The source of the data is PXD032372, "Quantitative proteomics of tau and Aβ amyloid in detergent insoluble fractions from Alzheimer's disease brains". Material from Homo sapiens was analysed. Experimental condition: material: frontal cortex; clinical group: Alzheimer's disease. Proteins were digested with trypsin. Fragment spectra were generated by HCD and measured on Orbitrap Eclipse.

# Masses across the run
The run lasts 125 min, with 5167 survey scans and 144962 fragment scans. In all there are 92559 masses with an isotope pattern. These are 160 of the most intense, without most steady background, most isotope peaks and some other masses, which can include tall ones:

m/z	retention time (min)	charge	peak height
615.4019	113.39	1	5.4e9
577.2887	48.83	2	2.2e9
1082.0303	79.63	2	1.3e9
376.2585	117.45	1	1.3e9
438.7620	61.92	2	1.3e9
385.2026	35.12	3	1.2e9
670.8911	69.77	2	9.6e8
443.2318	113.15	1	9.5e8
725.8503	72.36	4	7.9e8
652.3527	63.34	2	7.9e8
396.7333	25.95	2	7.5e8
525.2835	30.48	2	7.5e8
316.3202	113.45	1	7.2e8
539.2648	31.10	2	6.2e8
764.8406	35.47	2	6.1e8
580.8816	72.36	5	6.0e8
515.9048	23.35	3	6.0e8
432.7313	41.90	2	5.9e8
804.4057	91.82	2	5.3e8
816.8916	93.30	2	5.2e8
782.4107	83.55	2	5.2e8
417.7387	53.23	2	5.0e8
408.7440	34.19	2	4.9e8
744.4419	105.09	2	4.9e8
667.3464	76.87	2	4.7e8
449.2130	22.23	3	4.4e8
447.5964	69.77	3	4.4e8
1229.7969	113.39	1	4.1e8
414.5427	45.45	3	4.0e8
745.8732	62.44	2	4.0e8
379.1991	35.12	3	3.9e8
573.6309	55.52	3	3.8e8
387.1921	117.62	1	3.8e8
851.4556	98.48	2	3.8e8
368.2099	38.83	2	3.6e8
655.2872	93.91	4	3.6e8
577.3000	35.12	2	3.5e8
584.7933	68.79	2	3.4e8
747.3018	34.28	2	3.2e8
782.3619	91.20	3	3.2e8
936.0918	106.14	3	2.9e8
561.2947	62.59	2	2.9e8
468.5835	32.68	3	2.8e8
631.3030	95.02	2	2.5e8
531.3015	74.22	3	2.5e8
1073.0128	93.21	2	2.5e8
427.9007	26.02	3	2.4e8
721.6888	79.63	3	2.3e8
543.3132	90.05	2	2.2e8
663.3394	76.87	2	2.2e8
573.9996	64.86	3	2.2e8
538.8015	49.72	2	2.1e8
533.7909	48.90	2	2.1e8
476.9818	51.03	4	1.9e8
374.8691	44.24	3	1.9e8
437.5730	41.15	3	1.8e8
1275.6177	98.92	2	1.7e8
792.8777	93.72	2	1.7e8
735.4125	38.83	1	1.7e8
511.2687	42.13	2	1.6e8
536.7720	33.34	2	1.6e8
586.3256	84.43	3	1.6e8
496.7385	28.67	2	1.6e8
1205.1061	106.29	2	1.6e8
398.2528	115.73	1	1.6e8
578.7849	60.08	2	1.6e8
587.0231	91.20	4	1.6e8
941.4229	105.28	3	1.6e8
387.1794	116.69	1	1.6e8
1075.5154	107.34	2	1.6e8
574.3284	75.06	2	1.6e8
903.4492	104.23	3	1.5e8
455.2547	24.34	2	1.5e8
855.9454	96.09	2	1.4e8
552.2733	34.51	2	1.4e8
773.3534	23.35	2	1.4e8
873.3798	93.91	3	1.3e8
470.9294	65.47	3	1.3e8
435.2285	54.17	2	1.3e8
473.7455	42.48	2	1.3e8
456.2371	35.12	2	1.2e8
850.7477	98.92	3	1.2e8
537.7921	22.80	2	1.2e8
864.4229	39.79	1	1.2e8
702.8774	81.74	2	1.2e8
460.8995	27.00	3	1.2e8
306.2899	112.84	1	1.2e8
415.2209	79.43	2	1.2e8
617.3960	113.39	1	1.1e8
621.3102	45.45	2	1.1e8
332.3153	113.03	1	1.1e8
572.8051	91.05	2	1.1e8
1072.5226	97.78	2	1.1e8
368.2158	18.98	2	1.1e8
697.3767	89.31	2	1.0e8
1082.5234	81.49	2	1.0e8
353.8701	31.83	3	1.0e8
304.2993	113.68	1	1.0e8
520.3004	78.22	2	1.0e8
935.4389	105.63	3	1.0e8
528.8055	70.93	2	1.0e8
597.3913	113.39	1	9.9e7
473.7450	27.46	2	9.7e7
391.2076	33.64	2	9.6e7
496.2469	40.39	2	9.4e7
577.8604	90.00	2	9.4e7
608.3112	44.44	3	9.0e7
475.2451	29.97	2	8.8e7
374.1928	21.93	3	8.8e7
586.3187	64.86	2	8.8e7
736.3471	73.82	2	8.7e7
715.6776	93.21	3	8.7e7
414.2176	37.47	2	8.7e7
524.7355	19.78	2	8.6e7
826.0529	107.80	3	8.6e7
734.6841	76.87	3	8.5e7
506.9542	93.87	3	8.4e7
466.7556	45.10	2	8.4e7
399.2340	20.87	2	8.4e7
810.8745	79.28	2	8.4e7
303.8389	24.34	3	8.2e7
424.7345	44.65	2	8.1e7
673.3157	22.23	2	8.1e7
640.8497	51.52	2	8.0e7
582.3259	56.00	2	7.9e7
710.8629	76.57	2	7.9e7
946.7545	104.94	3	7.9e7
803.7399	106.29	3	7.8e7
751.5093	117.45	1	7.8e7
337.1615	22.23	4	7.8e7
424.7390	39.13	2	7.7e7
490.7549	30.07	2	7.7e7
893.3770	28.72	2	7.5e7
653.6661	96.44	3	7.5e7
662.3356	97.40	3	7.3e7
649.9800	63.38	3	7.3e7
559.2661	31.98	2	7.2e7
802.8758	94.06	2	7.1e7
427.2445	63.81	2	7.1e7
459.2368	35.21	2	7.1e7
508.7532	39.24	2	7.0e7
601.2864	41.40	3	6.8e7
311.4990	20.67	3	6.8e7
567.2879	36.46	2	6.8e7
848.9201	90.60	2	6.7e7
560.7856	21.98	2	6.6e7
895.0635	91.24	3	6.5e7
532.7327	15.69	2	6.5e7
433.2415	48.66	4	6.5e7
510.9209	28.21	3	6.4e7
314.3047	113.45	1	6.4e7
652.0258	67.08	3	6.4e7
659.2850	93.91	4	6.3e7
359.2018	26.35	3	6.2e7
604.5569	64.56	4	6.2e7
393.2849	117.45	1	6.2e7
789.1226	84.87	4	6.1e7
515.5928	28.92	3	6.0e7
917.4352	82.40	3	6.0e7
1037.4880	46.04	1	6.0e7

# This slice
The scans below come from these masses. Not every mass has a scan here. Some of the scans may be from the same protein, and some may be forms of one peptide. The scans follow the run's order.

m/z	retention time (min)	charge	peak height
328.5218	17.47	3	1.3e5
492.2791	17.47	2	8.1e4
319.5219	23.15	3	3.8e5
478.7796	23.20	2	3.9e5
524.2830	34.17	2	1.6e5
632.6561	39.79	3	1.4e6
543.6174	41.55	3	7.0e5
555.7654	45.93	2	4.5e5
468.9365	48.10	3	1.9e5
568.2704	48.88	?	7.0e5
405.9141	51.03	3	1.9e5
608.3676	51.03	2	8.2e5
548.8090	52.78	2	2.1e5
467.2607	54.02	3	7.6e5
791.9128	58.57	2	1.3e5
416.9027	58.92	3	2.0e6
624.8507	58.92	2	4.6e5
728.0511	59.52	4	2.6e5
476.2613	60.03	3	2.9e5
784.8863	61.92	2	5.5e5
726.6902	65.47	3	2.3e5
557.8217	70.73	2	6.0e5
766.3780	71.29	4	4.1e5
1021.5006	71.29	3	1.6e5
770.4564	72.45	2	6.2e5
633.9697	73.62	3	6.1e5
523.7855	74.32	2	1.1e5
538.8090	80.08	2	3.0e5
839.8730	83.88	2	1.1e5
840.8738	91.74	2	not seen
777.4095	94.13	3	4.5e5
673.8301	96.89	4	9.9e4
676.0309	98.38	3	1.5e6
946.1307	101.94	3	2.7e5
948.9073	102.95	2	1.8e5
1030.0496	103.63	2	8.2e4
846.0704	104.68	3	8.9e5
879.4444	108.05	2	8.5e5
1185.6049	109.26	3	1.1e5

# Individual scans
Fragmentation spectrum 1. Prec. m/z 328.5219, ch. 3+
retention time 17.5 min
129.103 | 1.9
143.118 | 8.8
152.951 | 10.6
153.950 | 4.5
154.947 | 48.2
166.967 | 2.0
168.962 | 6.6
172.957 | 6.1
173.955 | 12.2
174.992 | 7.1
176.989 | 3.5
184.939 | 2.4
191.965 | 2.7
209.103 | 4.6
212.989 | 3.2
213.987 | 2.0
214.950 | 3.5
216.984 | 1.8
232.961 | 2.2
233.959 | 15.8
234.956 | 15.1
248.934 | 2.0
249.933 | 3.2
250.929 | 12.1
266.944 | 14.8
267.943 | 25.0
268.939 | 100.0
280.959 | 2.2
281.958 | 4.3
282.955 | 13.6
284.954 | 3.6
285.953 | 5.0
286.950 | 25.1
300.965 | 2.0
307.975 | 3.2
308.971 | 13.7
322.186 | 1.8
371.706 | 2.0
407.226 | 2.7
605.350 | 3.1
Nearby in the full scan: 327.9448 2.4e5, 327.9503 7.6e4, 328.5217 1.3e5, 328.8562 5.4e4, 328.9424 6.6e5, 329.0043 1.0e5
Candidates:
* GLAHLHAHK (prob. 90%)
Identified fragments:
y1-H2O 129.103
a2 143.118
y6++ 371.706
y7++ 407.226
y5 605.350

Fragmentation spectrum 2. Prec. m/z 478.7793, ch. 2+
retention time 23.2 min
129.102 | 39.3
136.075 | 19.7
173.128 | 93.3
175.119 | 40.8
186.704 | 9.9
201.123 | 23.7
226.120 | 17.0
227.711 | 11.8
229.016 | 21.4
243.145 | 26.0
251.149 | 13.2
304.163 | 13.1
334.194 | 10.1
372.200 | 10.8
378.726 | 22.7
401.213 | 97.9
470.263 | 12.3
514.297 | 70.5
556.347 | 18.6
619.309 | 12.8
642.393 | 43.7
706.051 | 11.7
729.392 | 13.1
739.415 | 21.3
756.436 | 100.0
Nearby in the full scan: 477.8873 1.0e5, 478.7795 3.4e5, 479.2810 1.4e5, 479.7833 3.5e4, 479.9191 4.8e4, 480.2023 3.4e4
Candidates:
* SLNKIPER (prob. 99%)
Identified fragments:
a2 173.128
y1 175.119
b2 201.123
int NK 243.145
y2 304.163
y6++ 378.726
y3 401.213
precursor-NH3++ 470.263
y4 514.297
b5 556.347
y5 642.393
y6-NH3 739.415
y6 756.436

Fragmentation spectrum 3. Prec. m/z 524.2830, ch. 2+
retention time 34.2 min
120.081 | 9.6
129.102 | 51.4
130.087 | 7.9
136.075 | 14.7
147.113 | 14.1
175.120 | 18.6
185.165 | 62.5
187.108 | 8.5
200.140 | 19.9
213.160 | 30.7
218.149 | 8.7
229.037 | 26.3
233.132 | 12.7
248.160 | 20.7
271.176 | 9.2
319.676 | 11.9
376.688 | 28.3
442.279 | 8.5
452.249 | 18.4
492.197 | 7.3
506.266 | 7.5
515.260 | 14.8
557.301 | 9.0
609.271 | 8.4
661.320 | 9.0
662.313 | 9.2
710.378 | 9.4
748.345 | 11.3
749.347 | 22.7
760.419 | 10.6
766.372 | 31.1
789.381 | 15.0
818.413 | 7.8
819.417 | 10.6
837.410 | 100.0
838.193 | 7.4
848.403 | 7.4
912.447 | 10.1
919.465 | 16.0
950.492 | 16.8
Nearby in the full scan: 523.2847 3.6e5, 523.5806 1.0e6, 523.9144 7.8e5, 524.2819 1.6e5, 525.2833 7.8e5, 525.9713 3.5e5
Candidates:
* KTNFDGLPR (prob. 90%)
Identified fragments:
immonium F 120.081
y1 175.120
y4 442.279
y5 557.301
y7 818.413
y8 919.465

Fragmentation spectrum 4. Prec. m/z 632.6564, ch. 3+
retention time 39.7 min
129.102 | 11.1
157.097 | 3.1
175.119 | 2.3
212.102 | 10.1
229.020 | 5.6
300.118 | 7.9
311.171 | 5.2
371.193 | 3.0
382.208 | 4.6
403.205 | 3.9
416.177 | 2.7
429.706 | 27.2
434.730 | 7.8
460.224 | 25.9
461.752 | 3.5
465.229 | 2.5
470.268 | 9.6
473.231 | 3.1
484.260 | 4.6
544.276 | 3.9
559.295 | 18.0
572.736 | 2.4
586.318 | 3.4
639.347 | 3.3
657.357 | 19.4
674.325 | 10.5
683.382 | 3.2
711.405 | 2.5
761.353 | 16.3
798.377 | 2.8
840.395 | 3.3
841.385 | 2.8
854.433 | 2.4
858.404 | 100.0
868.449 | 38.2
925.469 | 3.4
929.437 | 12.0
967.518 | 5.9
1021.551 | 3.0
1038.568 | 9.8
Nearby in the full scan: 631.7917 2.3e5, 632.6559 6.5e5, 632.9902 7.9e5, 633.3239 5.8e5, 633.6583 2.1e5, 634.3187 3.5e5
Candidates:
* IKTDGAAPNVAPSDVGGGGGR (prob. 99%)
Identified fragments:
int VG-CO 129.102
int VG 157.097
y1 175.119
int PN 212.102
int PSD 300.118
int PNV 311.171
int APNV 382.208
y5 403.205
y10++ 429.706
b9++ 434.730
y6 460.224
y11++ 465.229
b10++ 484.260
y7 559.295
b6 586.318
b7-H2O 639.347
b7 657.357
y8 674.325
y9 761.353
y10-H2O 840.395
y10-NH3 841.385
y10 858.404
b9 868.449
y11 929.437
b10 967.518
b11 1038.568

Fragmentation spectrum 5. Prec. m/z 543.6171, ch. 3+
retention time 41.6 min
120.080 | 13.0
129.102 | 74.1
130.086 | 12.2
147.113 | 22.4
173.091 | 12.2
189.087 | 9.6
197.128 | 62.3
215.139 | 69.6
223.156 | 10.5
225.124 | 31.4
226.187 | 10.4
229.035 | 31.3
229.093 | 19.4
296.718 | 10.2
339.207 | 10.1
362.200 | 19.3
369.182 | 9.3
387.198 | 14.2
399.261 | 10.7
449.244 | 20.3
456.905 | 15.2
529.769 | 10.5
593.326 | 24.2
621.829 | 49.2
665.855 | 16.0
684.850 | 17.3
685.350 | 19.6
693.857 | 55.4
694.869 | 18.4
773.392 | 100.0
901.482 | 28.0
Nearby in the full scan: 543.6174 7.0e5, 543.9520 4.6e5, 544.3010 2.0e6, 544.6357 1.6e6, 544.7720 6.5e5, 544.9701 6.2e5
Candidates:
* ELGSGGNIKPWQSQK (prob. 99%)
Identified fragments:
y1-H2O 129.102
y1-NH3 130.086
y1 147.113
y3-NH3++ 173.091
a2 215.139
b2-H2O 225.124
int GGN 229.093
y3 362.200
y6++ 387.198
y10++ 593.326
y11++ 621.829
y13-H2O++ 684.850
y13-NH3++ 685.350
y13++ 693.857
y6 773.392
y7 901.482

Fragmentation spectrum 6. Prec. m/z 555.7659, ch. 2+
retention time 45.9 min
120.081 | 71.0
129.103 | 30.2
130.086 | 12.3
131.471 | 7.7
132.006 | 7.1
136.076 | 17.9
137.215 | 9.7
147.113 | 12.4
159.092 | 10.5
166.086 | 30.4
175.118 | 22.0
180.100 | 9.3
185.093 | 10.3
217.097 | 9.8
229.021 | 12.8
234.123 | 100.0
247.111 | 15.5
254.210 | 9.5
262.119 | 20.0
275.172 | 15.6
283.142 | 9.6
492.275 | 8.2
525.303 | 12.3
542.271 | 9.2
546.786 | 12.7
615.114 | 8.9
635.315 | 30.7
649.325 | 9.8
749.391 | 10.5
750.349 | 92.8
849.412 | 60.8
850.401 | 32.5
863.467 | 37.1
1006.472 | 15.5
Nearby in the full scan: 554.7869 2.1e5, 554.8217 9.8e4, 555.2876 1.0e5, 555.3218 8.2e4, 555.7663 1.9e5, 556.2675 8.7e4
Candidates:
* NFVDSC[Carbamidomethyl]LQK (prob. 99%)
Identified fragments:
immonium F 120.081
y1-H2O 129.103
y1-NH3 130.086
y1 147.113
a2 234.123
b2 262.119
y2 275.172
y5 635.315
y6 750.349
y7 849.412

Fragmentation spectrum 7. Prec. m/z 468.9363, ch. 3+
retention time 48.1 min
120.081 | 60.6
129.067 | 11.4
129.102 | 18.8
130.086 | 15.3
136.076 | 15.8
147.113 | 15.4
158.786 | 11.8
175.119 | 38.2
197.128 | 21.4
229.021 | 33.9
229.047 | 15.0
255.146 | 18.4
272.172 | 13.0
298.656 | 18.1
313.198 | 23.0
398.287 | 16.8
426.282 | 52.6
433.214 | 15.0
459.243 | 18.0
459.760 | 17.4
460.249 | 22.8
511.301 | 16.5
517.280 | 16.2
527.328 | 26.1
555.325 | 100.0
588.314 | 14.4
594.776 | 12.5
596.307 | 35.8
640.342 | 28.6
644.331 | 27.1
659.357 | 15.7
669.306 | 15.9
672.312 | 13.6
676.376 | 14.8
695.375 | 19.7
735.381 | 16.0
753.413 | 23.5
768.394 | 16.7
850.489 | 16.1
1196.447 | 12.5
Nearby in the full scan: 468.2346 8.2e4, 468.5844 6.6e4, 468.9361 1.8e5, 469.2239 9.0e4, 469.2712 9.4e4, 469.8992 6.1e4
Candidates:
* RGVLEPLENLHK (prob. 99%)
Identified fragments:
y1-H2O 129.102
y1-NH3 130.086
y1 147.113
b3 313.198
a4 398.287
b4 426.282
y4 511.301
a5 527.328
b5 555.325
y5 640.342
y7 850.489

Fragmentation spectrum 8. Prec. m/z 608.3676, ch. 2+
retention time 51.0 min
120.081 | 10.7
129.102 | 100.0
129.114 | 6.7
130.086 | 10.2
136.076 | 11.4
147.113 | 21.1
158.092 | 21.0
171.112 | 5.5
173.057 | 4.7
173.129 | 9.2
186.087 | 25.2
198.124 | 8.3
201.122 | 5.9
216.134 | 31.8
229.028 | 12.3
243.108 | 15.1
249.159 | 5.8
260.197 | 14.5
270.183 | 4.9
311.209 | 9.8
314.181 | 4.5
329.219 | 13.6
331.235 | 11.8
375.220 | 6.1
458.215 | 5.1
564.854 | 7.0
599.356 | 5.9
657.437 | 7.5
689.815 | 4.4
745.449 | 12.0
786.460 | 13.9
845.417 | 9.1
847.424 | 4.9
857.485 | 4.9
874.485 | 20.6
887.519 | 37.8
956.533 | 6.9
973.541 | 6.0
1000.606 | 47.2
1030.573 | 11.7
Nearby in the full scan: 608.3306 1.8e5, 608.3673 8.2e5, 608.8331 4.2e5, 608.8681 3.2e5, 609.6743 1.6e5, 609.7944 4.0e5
Candidates:
* SKLTENLVALK (prob. 99%)
Identified fragments:
y1-H2O 129.102
y1-NH3 130.086
y1 147.113
int VA 171.112
b2-H2O 198.124
b2 216.134
y2 260.197
b3-H2O 311.209
b3 329.219
y3 331.235
y10++ 564.854
y6 657.437
y8 887.519
b9 956.533
y9 1000.606
Looks chimeric with: NAGVEGSLIVEK (2+, m/z 608.33): b2 186.087, b3 243.108, y7 745.449, y8 874.485, y10 1030.573

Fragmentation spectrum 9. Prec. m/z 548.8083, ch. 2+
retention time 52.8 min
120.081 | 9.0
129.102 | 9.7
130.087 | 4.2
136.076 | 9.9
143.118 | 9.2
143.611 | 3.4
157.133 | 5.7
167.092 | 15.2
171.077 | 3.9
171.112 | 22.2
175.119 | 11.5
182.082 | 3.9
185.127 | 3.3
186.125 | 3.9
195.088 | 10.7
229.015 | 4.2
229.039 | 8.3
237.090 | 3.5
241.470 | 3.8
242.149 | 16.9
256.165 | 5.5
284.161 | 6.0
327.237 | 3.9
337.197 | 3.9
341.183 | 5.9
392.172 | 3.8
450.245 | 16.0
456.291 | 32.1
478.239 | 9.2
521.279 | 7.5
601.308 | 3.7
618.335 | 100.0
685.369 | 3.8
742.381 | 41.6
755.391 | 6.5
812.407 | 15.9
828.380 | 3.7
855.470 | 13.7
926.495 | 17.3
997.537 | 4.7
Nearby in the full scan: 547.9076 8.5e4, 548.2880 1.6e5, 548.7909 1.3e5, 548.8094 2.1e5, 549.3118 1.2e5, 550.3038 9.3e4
Candidates:
* VAALGNDPLAR (prob. 99%)
Identified fragments:
a2 143.118
b2 171.112
y1 175.119
b3 242.149
int AAL 256.165
y4 456.291
y7 742.381
y8 855.470
y9 926.495
y10 997.537

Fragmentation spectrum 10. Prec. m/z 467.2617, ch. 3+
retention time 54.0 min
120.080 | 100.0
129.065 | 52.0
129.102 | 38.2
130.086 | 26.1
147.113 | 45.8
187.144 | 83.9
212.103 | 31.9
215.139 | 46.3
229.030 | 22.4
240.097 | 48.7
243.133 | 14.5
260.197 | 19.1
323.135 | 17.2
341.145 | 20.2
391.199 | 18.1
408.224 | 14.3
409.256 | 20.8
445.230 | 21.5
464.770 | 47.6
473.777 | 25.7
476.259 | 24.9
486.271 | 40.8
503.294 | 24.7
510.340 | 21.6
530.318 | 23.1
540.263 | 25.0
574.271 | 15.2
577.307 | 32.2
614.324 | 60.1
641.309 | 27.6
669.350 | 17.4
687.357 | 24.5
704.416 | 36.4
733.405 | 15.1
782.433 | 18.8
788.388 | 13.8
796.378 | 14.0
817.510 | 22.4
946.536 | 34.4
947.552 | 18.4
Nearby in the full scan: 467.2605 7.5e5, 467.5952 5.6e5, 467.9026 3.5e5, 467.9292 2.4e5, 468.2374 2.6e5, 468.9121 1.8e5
Candidates:
* [Gln->pyro-Glu]-QQTIELGHHILK (prob. 99%)
Identified fragments:
y1-H2O 129.102
y1-NH3 130.086
y1 147.113
y3++ 187.144
a2 212.103
int TI 215.139
b2 240.097
int IE 243.133
y2 260.197
b3-H2O 323.135
b3 341.145
y7++ 409.256
int LGHH 445.230
y8-H2O++ 464.770
y8++ 473.777
y4 510.340
y9++ 530.318
y6 704.416
y7 817.510

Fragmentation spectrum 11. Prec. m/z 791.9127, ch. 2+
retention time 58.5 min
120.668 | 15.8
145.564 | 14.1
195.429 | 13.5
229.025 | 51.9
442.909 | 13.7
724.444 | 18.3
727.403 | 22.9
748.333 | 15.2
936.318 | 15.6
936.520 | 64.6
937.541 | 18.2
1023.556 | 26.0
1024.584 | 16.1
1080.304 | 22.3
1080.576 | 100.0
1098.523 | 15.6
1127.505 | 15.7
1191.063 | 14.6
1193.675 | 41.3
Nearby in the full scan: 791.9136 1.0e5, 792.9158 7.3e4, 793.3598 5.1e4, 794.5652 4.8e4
Candidates:
* SSSQLGSPDVSHLIR (prob. 90%)
Identified fragments:
y6 724.444
y8 936.520
y9 1023.556
y10 1080.576

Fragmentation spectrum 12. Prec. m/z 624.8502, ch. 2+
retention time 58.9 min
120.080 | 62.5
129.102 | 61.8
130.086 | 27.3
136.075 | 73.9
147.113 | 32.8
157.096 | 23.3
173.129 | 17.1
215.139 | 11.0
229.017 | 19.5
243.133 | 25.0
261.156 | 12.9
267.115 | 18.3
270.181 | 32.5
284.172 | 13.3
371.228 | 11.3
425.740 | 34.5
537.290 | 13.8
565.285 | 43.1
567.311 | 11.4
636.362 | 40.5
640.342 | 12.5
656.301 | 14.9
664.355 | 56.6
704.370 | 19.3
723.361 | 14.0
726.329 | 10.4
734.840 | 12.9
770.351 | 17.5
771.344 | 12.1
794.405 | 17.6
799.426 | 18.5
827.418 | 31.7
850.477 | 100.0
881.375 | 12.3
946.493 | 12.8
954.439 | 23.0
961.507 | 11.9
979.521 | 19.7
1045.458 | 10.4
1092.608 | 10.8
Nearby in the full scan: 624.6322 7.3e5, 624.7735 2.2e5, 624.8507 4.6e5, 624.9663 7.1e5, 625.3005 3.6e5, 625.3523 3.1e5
Relative to scan 7, this peptide measures about 156.10 Da lighter. Shared peaks include that scan's y1, y5 and y7. Shifted by that mass: that scan's b3 to 157.096 (b2 here), b4 to 270.181 (b3 here).
Candidates:
* GVLEPLENLHK (prob. 99%)
Identified fragments:
a2 129.102
y1-NH3 130.086
y1 147.113
b2 157.096
b3 270.181
y2 284.172
y7++ 425.740
int PLENL 567.311
y5 640.342
int PLENLH 704.370
y7 850.477
y8-H2O 961.507
y8 979.521
y9 1092.608
Looks chimeric with: RGFGFVYFQNHDAADK (3+, m/z 624.63): b5 565.285, y6 656.301, b6 664.355, b7 827.418

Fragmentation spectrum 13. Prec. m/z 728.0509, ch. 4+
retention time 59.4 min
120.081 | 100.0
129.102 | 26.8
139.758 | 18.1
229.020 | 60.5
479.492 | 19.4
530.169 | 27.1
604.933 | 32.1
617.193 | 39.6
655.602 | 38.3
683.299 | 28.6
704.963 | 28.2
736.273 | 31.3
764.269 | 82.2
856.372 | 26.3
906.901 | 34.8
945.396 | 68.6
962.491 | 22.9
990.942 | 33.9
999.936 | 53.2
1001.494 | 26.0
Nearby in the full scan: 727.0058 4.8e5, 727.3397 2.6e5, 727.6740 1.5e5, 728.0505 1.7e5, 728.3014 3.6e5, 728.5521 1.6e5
Candidates: no confident match

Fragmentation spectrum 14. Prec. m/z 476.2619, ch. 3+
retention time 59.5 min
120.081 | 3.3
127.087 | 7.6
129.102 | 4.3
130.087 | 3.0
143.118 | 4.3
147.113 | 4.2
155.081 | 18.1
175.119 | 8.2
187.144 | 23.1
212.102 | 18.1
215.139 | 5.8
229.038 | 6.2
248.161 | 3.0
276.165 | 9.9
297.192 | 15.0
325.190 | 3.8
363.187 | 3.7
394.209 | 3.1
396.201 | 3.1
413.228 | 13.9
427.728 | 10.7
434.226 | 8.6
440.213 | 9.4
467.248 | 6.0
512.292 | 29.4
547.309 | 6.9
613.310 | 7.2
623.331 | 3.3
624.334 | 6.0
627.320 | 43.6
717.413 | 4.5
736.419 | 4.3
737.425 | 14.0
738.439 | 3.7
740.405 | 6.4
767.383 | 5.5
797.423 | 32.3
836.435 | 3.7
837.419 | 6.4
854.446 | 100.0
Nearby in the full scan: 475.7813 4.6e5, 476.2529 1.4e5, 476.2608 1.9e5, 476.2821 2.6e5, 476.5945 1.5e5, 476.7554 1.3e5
Candidates:
* AFHGISPGLLASEK (prob. 90%)
Identified fragments:
immonium F 120.081
y1-H2O 129.102
y1-NH3 130.087
y1 147.113
y3 363.187
y4 434.226
y5 547.309
b6 613.310
y7 717.413
b8 767.383

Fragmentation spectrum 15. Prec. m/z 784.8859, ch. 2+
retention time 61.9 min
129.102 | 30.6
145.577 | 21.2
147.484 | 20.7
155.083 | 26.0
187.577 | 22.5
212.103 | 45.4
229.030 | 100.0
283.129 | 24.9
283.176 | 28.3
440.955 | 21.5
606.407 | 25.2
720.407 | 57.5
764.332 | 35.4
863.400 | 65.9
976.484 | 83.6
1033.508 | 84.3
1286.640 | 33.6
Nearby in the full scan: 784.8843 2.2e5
Candidates:
* GAPHASDQVLGPGVTY (prob. 90%)
Identified fragments:
int GP 155.083
int GPG 212.103
y2 283.129
b8 764.332
b9 863.400
b10 976.484
b11 1033.508
b14 1286.640

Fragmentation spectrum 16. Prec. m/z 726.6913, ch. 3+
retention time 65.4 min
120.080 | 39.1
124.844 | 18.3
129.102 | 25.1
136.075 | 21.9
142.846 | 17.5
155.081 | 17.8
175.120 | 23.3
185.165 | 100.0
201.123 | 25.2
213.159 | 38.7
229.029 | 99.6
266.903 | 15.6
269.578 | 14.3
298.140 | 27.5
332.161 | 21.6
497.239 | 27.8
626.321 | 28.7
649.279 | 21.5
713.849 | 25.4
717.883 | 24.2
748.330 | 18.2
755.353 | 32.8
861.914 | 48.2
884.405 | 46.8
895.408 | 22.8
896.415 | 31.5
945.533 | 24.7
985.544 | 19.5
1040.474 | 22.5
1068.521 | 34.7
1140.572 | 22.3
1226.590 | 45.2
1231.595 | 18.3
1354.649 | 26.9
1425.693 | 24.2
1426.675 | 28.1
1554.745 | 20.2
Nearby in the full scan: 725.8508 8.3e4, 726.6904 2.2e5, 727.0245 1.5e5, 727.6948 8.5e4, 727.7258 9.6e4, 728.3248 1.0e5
Candidates:
* VIENPAEAQSAALEEGHAWR (prob. 99%)
Identified fragments:
y1 175.120
a2 185.165
b2 213.159
int PAE 298.140
int PAEAQ 497.239
y5 626.321
y6 755.353
y16++ 861.914
y7 884.405
y9 1068.521
y11 1226.590
y12 1354.649
y13 1425.693
y14 1554.745

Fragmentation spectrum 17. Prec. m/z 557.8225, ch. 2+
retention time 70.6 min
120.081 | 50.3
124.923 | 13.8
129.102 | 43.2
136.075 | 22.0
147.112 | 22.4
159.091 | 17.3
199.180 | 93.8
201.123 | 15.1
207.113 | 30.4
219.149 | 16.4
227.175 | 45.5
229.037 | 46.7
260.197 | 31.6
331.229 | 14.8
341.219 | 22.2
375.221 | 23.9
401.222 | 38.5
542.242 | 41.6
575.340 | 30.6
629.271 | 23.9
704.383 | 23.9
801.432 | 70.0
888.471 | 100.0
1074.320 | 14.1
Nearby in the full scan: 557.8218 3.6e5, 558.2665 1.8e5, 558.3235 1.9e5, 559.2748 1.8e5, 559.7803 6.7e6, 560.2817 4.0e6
Candidates:
* LLSPESLDIK (prob. 99%)
Identified fragments:
y1-H2O 129.102
y1 147.112
a2 199.180
int LS 201.123
b2 227.175
y2 260.197
y3 375.221
y7++ 401.222
int PESLD 542.242
y5 575.340
y6 704.383
y7 801.432
y8 888.471

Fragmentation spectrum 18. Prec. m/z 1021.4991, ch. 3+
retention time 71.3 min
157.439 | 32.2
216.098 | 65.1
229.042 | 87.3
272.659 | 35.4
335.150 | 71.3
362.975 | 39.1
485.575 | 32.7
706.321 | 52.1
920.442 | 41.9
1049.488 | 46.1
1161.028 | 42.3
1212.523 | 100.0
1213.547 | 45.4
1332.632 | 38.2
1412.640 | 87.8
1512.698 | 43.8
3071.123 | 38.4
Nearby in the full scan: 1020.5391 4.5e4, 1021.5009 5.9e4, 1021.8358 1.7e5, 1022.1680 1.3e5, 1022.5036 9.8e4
Candidates:
* NTALETLHQNSITQVSIYEVDKQDC[Carbamidomethyl]R (prob. 90%)
Identified fragments:
b2 216.098
y2 335.150
y5 706.321
y7 920.442
y8 1049.488
y9 1212.523
y11 1412.640

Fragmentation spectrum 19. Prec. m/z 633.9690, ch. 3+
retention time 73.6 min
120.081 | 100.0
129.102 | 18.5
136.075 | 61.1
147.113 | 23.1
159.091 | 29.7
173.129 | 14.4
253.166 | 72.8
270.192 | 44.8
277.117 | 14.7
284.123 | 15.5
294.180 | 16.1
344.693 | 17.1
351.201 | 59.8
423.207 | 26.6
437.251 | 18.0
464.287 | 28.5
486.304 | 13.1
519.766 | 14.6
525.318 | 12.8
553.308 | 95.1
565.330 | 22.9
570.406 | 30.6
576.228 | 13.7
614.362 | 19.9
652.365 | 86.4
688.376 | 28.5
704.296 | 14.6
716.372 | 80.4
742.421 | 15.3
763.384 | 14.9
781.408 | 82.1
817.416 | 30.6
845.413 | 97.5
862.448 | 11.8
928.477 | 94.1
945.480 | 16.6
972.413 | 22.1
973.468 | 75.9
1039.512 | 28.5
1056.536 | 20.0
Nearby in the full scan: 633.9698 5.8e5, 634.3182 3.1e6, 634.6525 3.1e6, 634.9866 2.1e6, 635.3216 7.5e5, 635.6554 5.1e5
Candidates:
* HLGDTFGEDWQQTPLR (prob. 90%)
Identified fragments:
immonium F 120.081
immonium W 159.091
y4 486.304
y5 614.362
y6 742.421
b9 972.413
Looks chimeric with: IRPGEYEQFESTIGFK (3+, m/z 634.32): y1 147.113, b2 270.192, y2 294.180, y3 351.201, y4 464.287, b5 553.308, y6 652.365, b6 716.372, y7 781.408, b7 845.413, y8 928.477, y9 1056.536

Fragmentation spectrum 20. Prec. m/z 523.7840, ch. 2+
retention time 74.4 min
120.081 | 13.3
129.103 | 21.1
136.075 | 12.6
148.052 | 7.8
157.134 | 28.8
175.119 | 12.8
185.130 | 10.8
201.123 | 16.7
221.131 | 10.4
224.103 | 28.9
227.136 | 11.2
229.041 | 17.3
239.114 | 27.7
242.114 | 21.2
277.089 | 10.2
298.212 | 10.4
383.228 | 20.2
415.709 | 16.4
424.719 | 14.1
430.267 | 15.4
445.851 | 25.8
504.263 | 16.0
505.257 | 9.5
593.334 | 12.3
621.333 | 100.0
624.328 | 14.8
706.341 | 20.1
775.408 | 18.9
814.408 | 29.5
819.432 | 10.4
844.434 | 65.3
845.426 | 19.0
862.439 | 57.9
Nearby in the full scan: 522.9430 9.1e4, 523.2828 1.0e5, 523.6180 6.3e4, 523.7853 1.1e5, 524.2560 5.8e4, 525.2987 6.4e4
Candidates: none found

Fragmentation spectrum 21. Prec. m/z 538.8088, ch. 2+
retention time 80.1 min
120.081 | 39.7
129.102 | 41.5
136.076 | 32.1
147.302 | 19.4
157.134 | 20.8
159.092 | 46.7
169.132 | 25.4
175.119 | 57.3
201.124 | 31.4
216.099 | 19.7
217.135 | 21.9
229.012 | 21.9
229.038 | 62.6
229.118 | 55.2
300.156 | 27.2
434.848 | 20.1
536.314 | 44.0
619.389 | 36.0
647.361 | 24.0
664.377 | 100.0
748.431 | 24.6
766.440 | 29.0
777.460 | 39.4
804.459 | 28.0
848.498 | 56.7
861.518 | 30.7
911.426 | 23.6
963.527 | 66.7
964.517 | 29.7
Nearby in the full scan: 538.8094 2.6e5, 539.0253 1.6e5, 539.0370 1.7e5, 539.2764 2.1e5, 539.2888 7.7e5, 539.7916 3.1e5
Candidates:
* LDALQTFIR (prob. 99%)
Identified fragments:
immonium F 120.081
y1 175.119
a2 201.124
b2 229.118
b3 300.156
y4 536.314
y5 664.377
y6 777.460
y7 848.498
y8 963.527

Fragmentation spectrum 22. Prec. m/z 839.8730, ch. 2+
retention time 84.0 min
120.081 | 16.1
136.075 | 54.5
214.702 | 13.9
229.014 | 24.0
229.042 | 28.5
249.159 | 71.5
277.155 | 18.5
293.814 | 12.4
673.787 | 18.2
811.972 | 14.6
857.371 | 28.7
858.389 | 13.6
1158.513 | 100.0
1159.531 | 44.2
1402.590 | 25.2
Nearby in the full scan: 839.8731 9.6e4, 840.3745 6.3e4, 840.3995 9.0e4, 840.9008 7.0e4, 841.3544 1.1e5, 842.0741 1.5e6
Candidates:
* YIEDPGFGYEDFAR (prob. 60%)
Identified fragments:
immonium F 120.081
immonium Y 136.075
a2 249.159
b2 277.155
y7 857.371
y10 1158.513
y12 1402.590

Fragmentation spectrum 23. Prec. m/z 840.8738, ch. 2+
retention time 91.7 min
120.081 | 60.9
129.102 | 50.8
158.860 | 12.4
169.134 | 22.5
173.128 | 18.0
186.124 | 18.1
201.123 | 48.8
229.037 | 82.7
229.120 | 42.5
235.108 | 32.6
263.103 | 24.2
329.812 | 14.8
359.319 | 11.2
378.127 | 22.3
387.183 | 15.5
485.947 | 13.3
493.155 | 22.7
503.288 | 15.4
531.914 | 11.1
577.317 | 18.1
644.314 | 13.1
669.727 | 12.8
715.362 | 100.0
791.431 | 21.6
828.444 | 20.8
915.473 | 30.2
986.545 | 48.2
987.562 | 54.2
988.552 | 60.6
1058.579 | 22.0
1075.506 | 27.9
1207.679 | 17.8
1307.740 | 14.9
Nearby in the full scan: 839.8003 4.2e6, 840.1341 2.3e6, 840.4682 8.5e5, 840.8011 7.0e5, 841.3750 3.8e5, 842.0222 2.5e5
Candidates:
* DFDDLC[Carbamidomethyl]SLPDLNEK (prob. 99%)
Identified fragments:
immonium F 120.081
y1-H2O 129.102
a2 235.108
b2 263.103
b3 378.127
b4 493.155
y4 503.288
y6 715.362
y7 828.444
y8 915.473
y9 1075.506

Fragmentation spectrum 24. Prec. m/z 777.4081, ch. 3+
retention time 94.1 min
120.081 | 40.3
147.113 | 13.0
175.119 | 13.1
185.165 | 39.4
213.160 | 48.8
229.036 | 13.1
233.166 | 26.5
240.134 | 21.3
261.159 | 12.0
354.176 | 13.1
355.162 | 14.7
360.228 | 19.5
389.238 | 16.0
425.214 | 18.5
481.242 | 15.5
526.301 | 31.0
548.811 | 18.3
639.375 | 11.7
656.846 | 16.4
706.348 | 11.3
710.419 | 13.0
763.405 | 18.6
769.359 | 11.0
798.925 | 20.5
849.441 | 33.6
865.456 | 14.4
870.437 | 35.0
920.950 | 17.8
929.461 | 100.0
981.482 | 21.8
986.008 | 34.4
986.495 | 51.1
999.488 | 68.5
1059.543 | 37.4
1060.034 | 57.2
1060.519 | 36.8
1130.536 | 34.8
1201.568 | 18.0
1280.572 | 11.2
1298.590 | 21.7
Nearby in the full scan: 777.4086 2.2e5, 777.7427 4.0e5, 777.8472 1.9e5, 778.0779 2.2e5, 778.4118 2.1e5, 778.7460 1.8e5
Candidates:
* VLFIC[Carbamidomethyl]TANVTDTIPEPLRDR (prob. 90%)
Identified fragments:
immonium F 120.081
y1 175.119
a2 185.165
b2 213.160
int LF-CO 233.166
int LF 261.159
b3 360.228
y9++ 548.811
y11++ 656.846
y13++ 763.405
y14++ 798.925
y15++ 849.441
y7-NH3 865.456
y16-NH3++ 920.950
y16++ 929.461
y17++ 986.008
y18++ 1059.543

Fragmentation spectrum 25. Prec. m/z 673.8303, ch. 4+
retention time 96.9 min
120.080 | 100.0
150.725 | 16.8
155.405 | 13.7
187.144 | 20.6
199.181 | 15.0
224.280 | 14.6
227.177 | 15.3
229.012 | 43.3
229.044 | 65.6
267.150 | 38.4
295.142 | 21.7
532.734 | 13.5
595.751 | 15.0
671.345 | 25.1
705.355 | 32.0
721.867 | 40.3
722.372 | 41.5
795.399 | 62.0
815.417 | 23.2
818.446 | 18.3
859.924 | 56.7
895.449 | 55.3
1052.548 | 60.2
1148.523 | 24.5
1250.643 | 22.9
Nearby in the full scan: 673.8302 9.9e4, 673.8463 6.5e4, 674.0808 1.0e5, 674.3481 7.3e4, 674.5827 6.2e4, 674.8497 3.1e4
Candidates:
* TETIEESLAEFTEQFNQLHNRR (prob. 60%)
Identified fragments:
immonium F 120.080
y10++ 671.345
y11++ 721.867
y11++ M+1 722.372
y12++ 795.399
y13++ 859.924
y14++ 895.449

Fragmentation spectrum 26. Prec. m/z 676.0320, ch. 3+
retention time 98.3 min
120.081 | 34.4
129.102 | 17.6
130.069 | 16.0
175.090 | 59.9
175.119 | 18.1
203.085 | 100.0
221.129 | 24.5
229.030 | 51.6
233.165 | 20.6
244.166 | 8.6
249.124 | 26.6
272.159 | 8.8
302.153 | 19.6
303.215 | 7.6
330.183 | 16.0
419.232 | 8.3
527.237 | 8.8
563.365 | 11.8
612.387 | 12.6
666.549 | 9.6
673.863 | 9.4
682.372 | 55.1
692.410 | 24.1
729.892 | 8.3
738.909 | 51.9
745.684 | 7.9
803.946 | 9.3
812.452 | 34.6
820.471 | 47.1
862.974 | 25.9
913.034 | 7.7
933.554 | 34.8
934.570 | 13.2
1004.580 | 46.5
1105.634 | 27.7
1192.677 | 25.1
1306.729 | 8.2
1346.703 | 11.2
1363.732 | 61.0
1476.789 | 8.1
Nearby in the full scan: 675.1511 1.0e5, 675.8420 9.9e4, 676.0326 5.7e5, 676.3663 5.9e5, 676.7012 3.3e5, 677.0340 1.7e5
Candidates:
* MAVTFIGNSTAIQELFKR (prob. 99%)
Identified fragments:
immonium F 120.081
a2 175.090
y1 175.119
b2 203.085
int TF-CO 221.129
int TF 249.124
int AVT 272.159
b3 302.153
y2 303.215
int AVTF 419.232
y4 563.365
y12-NH3++ 673.863
y12++ 682.372
y5 692.410
y13++ 738.909
y14-NH3++ 803.946
y14++ 812.452
y6 820.471
y15++ 862.974
y7 933.554
y8 1004.580
y9 1105.634
y10 1192.677
y11 1306.729
y12-NH3 1346.703
y12 1363.732

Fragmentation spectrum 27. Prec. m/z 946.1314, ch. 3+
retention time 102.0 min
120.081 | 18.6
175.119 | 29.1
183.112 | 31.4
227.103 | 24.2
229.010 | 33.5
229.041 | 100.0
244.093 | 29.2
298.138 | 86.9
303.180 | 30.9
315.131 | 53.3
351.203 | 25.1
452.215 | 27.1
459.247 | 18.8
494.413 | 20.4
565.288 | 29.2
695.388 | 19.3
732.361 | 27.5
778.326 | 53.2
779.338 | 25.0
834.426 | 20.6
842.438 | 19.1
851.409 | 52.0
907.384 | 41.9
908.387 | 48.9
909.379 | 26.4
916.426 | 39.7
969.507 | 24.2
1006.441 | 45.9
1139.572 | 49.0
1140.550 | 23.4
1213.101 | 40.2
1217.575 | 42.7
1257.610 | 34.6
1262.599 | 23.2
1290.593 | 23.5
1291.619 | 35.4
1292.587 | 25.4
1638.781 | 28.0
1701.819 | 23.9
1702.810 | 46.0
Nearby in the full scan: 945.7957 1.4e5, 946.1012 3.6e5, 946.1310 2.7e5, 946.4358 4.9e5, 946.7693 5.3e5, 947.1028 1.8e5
Candidates: none found

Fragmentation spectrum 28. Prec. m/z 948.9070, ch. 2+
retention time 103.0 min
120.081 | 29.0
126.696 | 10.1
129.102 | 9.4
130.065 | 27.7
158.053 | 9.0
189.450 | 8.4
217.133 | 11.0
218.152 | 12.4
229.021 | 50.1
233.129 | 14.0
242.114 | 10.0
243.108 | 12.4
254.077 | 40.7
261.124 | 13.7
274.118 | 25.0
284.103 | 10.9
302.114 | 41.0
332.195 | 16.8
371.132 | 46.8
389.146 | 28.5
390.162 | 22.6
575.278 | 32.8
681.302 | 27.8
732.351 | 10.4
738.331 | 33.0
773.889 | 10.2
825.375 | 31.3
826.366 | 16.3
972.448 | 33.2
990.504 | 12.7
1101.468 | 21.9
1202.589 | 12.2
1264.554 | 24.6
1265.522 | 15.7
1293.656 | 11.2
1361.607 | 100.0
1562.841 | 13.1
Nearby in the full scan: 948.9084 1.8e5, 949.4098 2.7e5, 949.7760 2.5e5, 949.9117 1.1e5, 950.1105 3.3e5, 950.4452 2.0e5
Candidates:
* DWSFPYEFSYGADGGAK (prob. 99%)
Identified fragments:
immonium F 120.081
y1-H2O 129.102
y2 218.152
int PY-CO 233.129
int PY 261.124
a2 274.118
b2-H2O 284.103
b2 302.114
y4 332.195
b3-H2O 371.132
b3 389.146
y7 575.278
y13++ 681.302
y8 738.331
y9 825.375
y10 972.448
y11 1101.468
y12 1264.554
y13 1361.607

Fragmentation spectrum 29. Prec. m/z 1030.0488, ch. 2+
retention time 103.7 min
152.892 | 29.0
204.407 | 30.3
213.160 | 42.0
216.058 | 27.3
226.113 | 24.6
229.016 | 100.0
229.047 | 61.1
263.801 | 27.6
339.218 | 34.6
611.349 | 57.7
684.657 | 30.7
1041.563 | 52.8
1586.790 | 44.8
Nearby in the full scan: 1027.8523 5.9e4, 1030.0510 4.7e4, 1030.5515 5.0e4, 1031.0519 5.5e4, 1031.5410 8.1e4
Candidates:
* VLFIC[Carbamidomethyl]TANVTDTIPEPLR (prob. 60%)
Identified fragments:
b2 213.160
y5 611.349
y9 1041.563
y14 1586.790

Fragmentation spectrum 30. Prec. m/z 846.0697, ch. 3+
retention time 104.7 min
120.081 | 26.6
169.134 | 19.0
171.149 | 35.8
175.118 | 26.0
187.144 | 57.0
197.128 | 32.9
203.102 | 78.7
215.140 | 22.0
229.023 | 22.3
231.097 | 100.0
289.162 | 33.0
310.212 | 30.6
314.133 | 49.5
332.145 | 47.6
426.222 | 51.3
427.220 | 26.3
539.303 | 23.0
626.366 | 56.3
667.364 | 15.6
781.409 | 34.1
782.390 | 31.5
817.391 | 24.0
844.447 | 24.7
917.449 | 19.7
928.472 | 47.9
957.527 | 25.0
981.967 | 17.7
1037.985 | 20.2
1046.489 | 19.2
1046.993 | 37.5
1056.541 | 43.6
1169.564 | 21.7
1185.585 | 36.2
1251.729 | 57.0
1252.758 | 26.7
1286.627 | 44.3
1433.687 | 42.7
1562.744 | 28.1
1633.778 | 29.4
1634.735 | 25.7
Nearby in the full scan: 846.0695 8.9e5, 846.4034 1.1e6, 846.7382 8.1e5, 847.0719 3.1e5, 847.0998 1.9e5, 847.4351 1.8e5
Candidates:
* TETIEESLAEFTEQFNQLHNR (prob. 99%)
Identified fragments:
immonium F 120.081
y1 175.118
int TI-CO 187.144
int TI-H2O 197.128
a2 203.102
int TI 215.140
b2 231.097
y2 289.162
b3-H2O 314.133
b3 332.145
y3 426.222
b4-H2O 427.220
y4 539.303
y5 667.364
y6 781.409
y13++ 817.391
y15++ 917.449
y7 928.472
y16++ 981.967
y17-NH3++ 1037.985
y17++ 1046.489
y17++ M+1 1046.993
y8 1056.541
y9 1185.585
y10 1286.627
y11 1433.687
y12 1562.744
y13 1633.778

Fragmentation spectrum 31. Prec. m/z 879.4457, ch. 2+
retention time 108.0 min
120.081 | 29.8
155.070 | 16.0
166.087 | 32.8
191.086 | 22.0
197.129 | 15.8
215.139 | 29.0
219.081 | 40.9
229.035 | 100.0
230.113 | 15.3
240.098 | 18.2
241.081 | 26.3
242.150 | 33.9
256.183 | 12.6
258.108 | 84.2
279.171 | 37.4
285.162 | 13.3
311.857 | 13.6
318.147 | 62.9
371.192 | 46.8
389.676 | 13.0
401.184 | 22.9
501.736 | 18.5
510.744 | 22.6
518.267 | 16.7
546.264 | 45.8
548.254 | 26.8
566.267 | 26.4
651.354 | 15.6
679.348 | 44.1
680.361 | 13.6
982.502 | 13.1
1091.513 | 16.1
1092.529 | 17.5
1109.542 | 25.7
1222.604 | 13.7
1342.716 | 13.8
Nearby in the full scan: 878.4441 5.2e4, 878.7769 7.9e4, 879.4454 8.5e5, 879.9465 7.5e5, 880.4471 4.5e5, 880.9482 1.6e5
Candidates:
* M[Oxidation]AVTFIGNSTAIQELF (prob. 99%)
Identified fragments:
immonium F 120.081
y1 166.087
a2 191.086
b2 219.081
int QE-CO 230.113
int QE-H2O 240.098
int IQ 242.150
int QE 258.108
y2 279.171
b3 318.147
int IQE 371.192
b4-H2O 401.184
y4-H2O 518.267
b5-H2O 548.254
b5 566.267
a6 651.354
b6 679.348
b11-H2O 1091.513
b11 1109.542
b12 1222.604

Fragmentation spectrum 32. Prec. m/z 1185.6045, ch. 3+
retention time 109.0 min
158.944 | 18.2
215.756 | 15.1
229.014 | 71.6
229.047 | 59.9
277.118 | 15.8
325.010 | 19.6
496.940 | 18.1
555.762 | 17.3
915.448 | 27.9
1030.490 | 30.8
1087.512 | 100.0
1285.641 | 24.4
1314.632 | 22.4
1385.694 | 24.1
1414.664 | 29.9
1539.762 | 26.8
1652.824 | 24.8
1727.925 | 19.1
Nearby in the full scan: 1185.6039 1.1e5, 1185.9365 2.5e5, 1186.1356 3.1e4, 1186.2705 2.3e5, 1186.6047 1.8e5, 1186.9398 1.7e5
Candidates:
* SLDDIDLSALRDPAGIFELVEVVGN[Deamidated]GTYGQVYK (prob. 85%)
Identified fragments:
int FE 277.118
y8 915.448
y9 1030.490
y10 1087.512
y12 1285.641
b12 1314.632
y13 1414.664
b15 1539.762
b16 1652.824

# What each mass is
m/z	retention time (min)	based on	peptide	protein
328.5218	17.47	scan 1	GLAHLHAHK	MINK1
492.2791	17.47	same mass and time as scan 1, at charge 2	GLAHLHAHK	MINK1
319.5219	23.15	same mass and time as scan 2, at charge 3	SLNKIPER	TANC2
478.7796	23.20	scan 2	SLNKIPER	TANC2
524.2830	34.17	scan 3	KTNFDGLPR	FSD1L
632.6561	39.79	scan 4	IKTDGAAPNVAPSDVGGGGGR	CNTN1
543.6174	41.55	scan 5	ELGSGGNIKPWQSQK	TANC2
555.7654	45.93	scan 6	NFVDSC[Carbamidomethyl]LQK	TAOK2 (or a close relative)
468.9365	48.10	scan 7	RGVLEPLENLHK	TANC2
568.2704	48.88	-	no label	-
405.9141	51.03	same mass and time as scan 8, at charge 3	SKLTENLVALK	CDK18 (or a close relative)
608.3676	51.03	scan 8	SKLTENLVALK	CDK18 (or a close relative)
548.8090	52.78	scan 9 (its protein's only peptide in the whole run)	VAALGNDPLAR	ATN1 (rests on one peptide)
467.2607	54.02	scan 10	[Gln->pyro-Glu]-QQTIELGHHILK	TANC2
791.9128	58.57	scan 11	SSSQLGSPDVSHLIR	TANC2
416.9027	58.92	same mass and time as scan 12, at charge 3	GVLEPLENLHK	TANC2
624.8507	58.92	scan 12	GVLEPLENLHK	TANC2
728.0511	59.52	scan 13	no label	-
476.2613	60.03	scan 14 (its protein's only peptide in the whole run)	AFHGISPGLLASEK	ZBTB4 (rests on one peptide)
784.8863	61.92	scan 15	GAPHASDQVLGPGVTY	SHC3
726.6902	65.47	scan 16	VIENPAEAQSAALEEGHAWR	GRB10
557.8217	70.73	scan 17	LLSPESLDIK	ATL1
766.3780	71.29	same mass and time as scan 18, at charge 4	NTALETLHQNSITQVSIYEVDKQDC[Carbamidomethyl]R	ARPC1A
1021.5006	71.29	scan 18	NTALETLHQNSITQVSIYEVDKQDC[Carbamidomethyl]R	ARPC1A
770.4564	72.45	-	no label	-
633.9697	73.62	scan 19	HLGDTFGEDWQQTPLR	SHC3
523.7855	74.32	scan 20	no label	-
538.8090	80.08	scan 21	LDALQTFIR	CADPS
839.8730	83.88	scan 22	YIEDPGFGYEDFAR (uncertain)	SESN3, if the peptide is right
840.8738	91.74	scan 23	DFDDLC[Carbamidomethyl]SLPDLNEK	MYO9A
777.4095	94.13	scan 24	VLFIC[Carbamidomethyl]TANVTDTIPEPLRDR	LONP1
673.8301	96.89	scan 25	TETIEESLAEFTEQFNQLHNRR (uncertain)	CDK18, if the peptide is right
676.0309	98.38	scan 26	MAVTFIGNSTAIQELFKR	TUBB
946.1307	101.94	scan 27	no label	-
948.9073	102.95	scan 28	DWSFPYEFSYGADGGAK	ATL1
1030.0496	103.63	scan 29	VLFIC[Carbamidomethyl]TANVTDTIPEPLR (uncertain)	LONP1, if the peptide is right
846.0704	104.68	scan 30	TETIEESLAEFTEQFNQLHNR	CDK18
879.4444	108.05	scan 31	M[Oxidation]AVTFIGNSTAIQELF	TUBB
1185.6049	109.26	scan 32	SLDDIDLSALRDPAGIFELVEVVGN[Deamidated]GTYGQVYK	MINK1

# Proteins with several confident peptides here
- Scans 1 and 32: 2 peptides of Misshapen-like kinase 1 (MINK1, Q8N4C8). These scans cover residues 9-41 and 140-148 of its 1332 residues.
- Scans 2, 5, 7, 10, 11 and 12: 6 peptides of Protein TANC2 (TANC2, Q9HCD6). These scans cover residues 204-218, 238-245, 517-528, 807-818 and 1738-1752 of its 1990 residues.
- Scans 8 and 30: 2 peptides of Cyclin-dependent kinase 18 (CDK18, Q07002). These scans cover residues 20-40 and 163-173 of its 474 residues. 1 of the peptides could also come from a close relative. Scan 25 may belong here too.
- Scans 15 and 19: 2 peptides of SHC-transforming protein 3 (SHC3, Q92529). These scans cover residues 140-155 and 384-399 of its 594 residues.
- Scans 17 and 28: 2 peptides of Atlastin-1 (ATL1, Q8WXF7). These scans cover residues 218-234 and 304-313 of its 558 residues.
- Scans 26 and 31: 2 peptides of Tubulin beta chain (TUBB, P07437). These scans cover residues 363-380 of its 444 residues.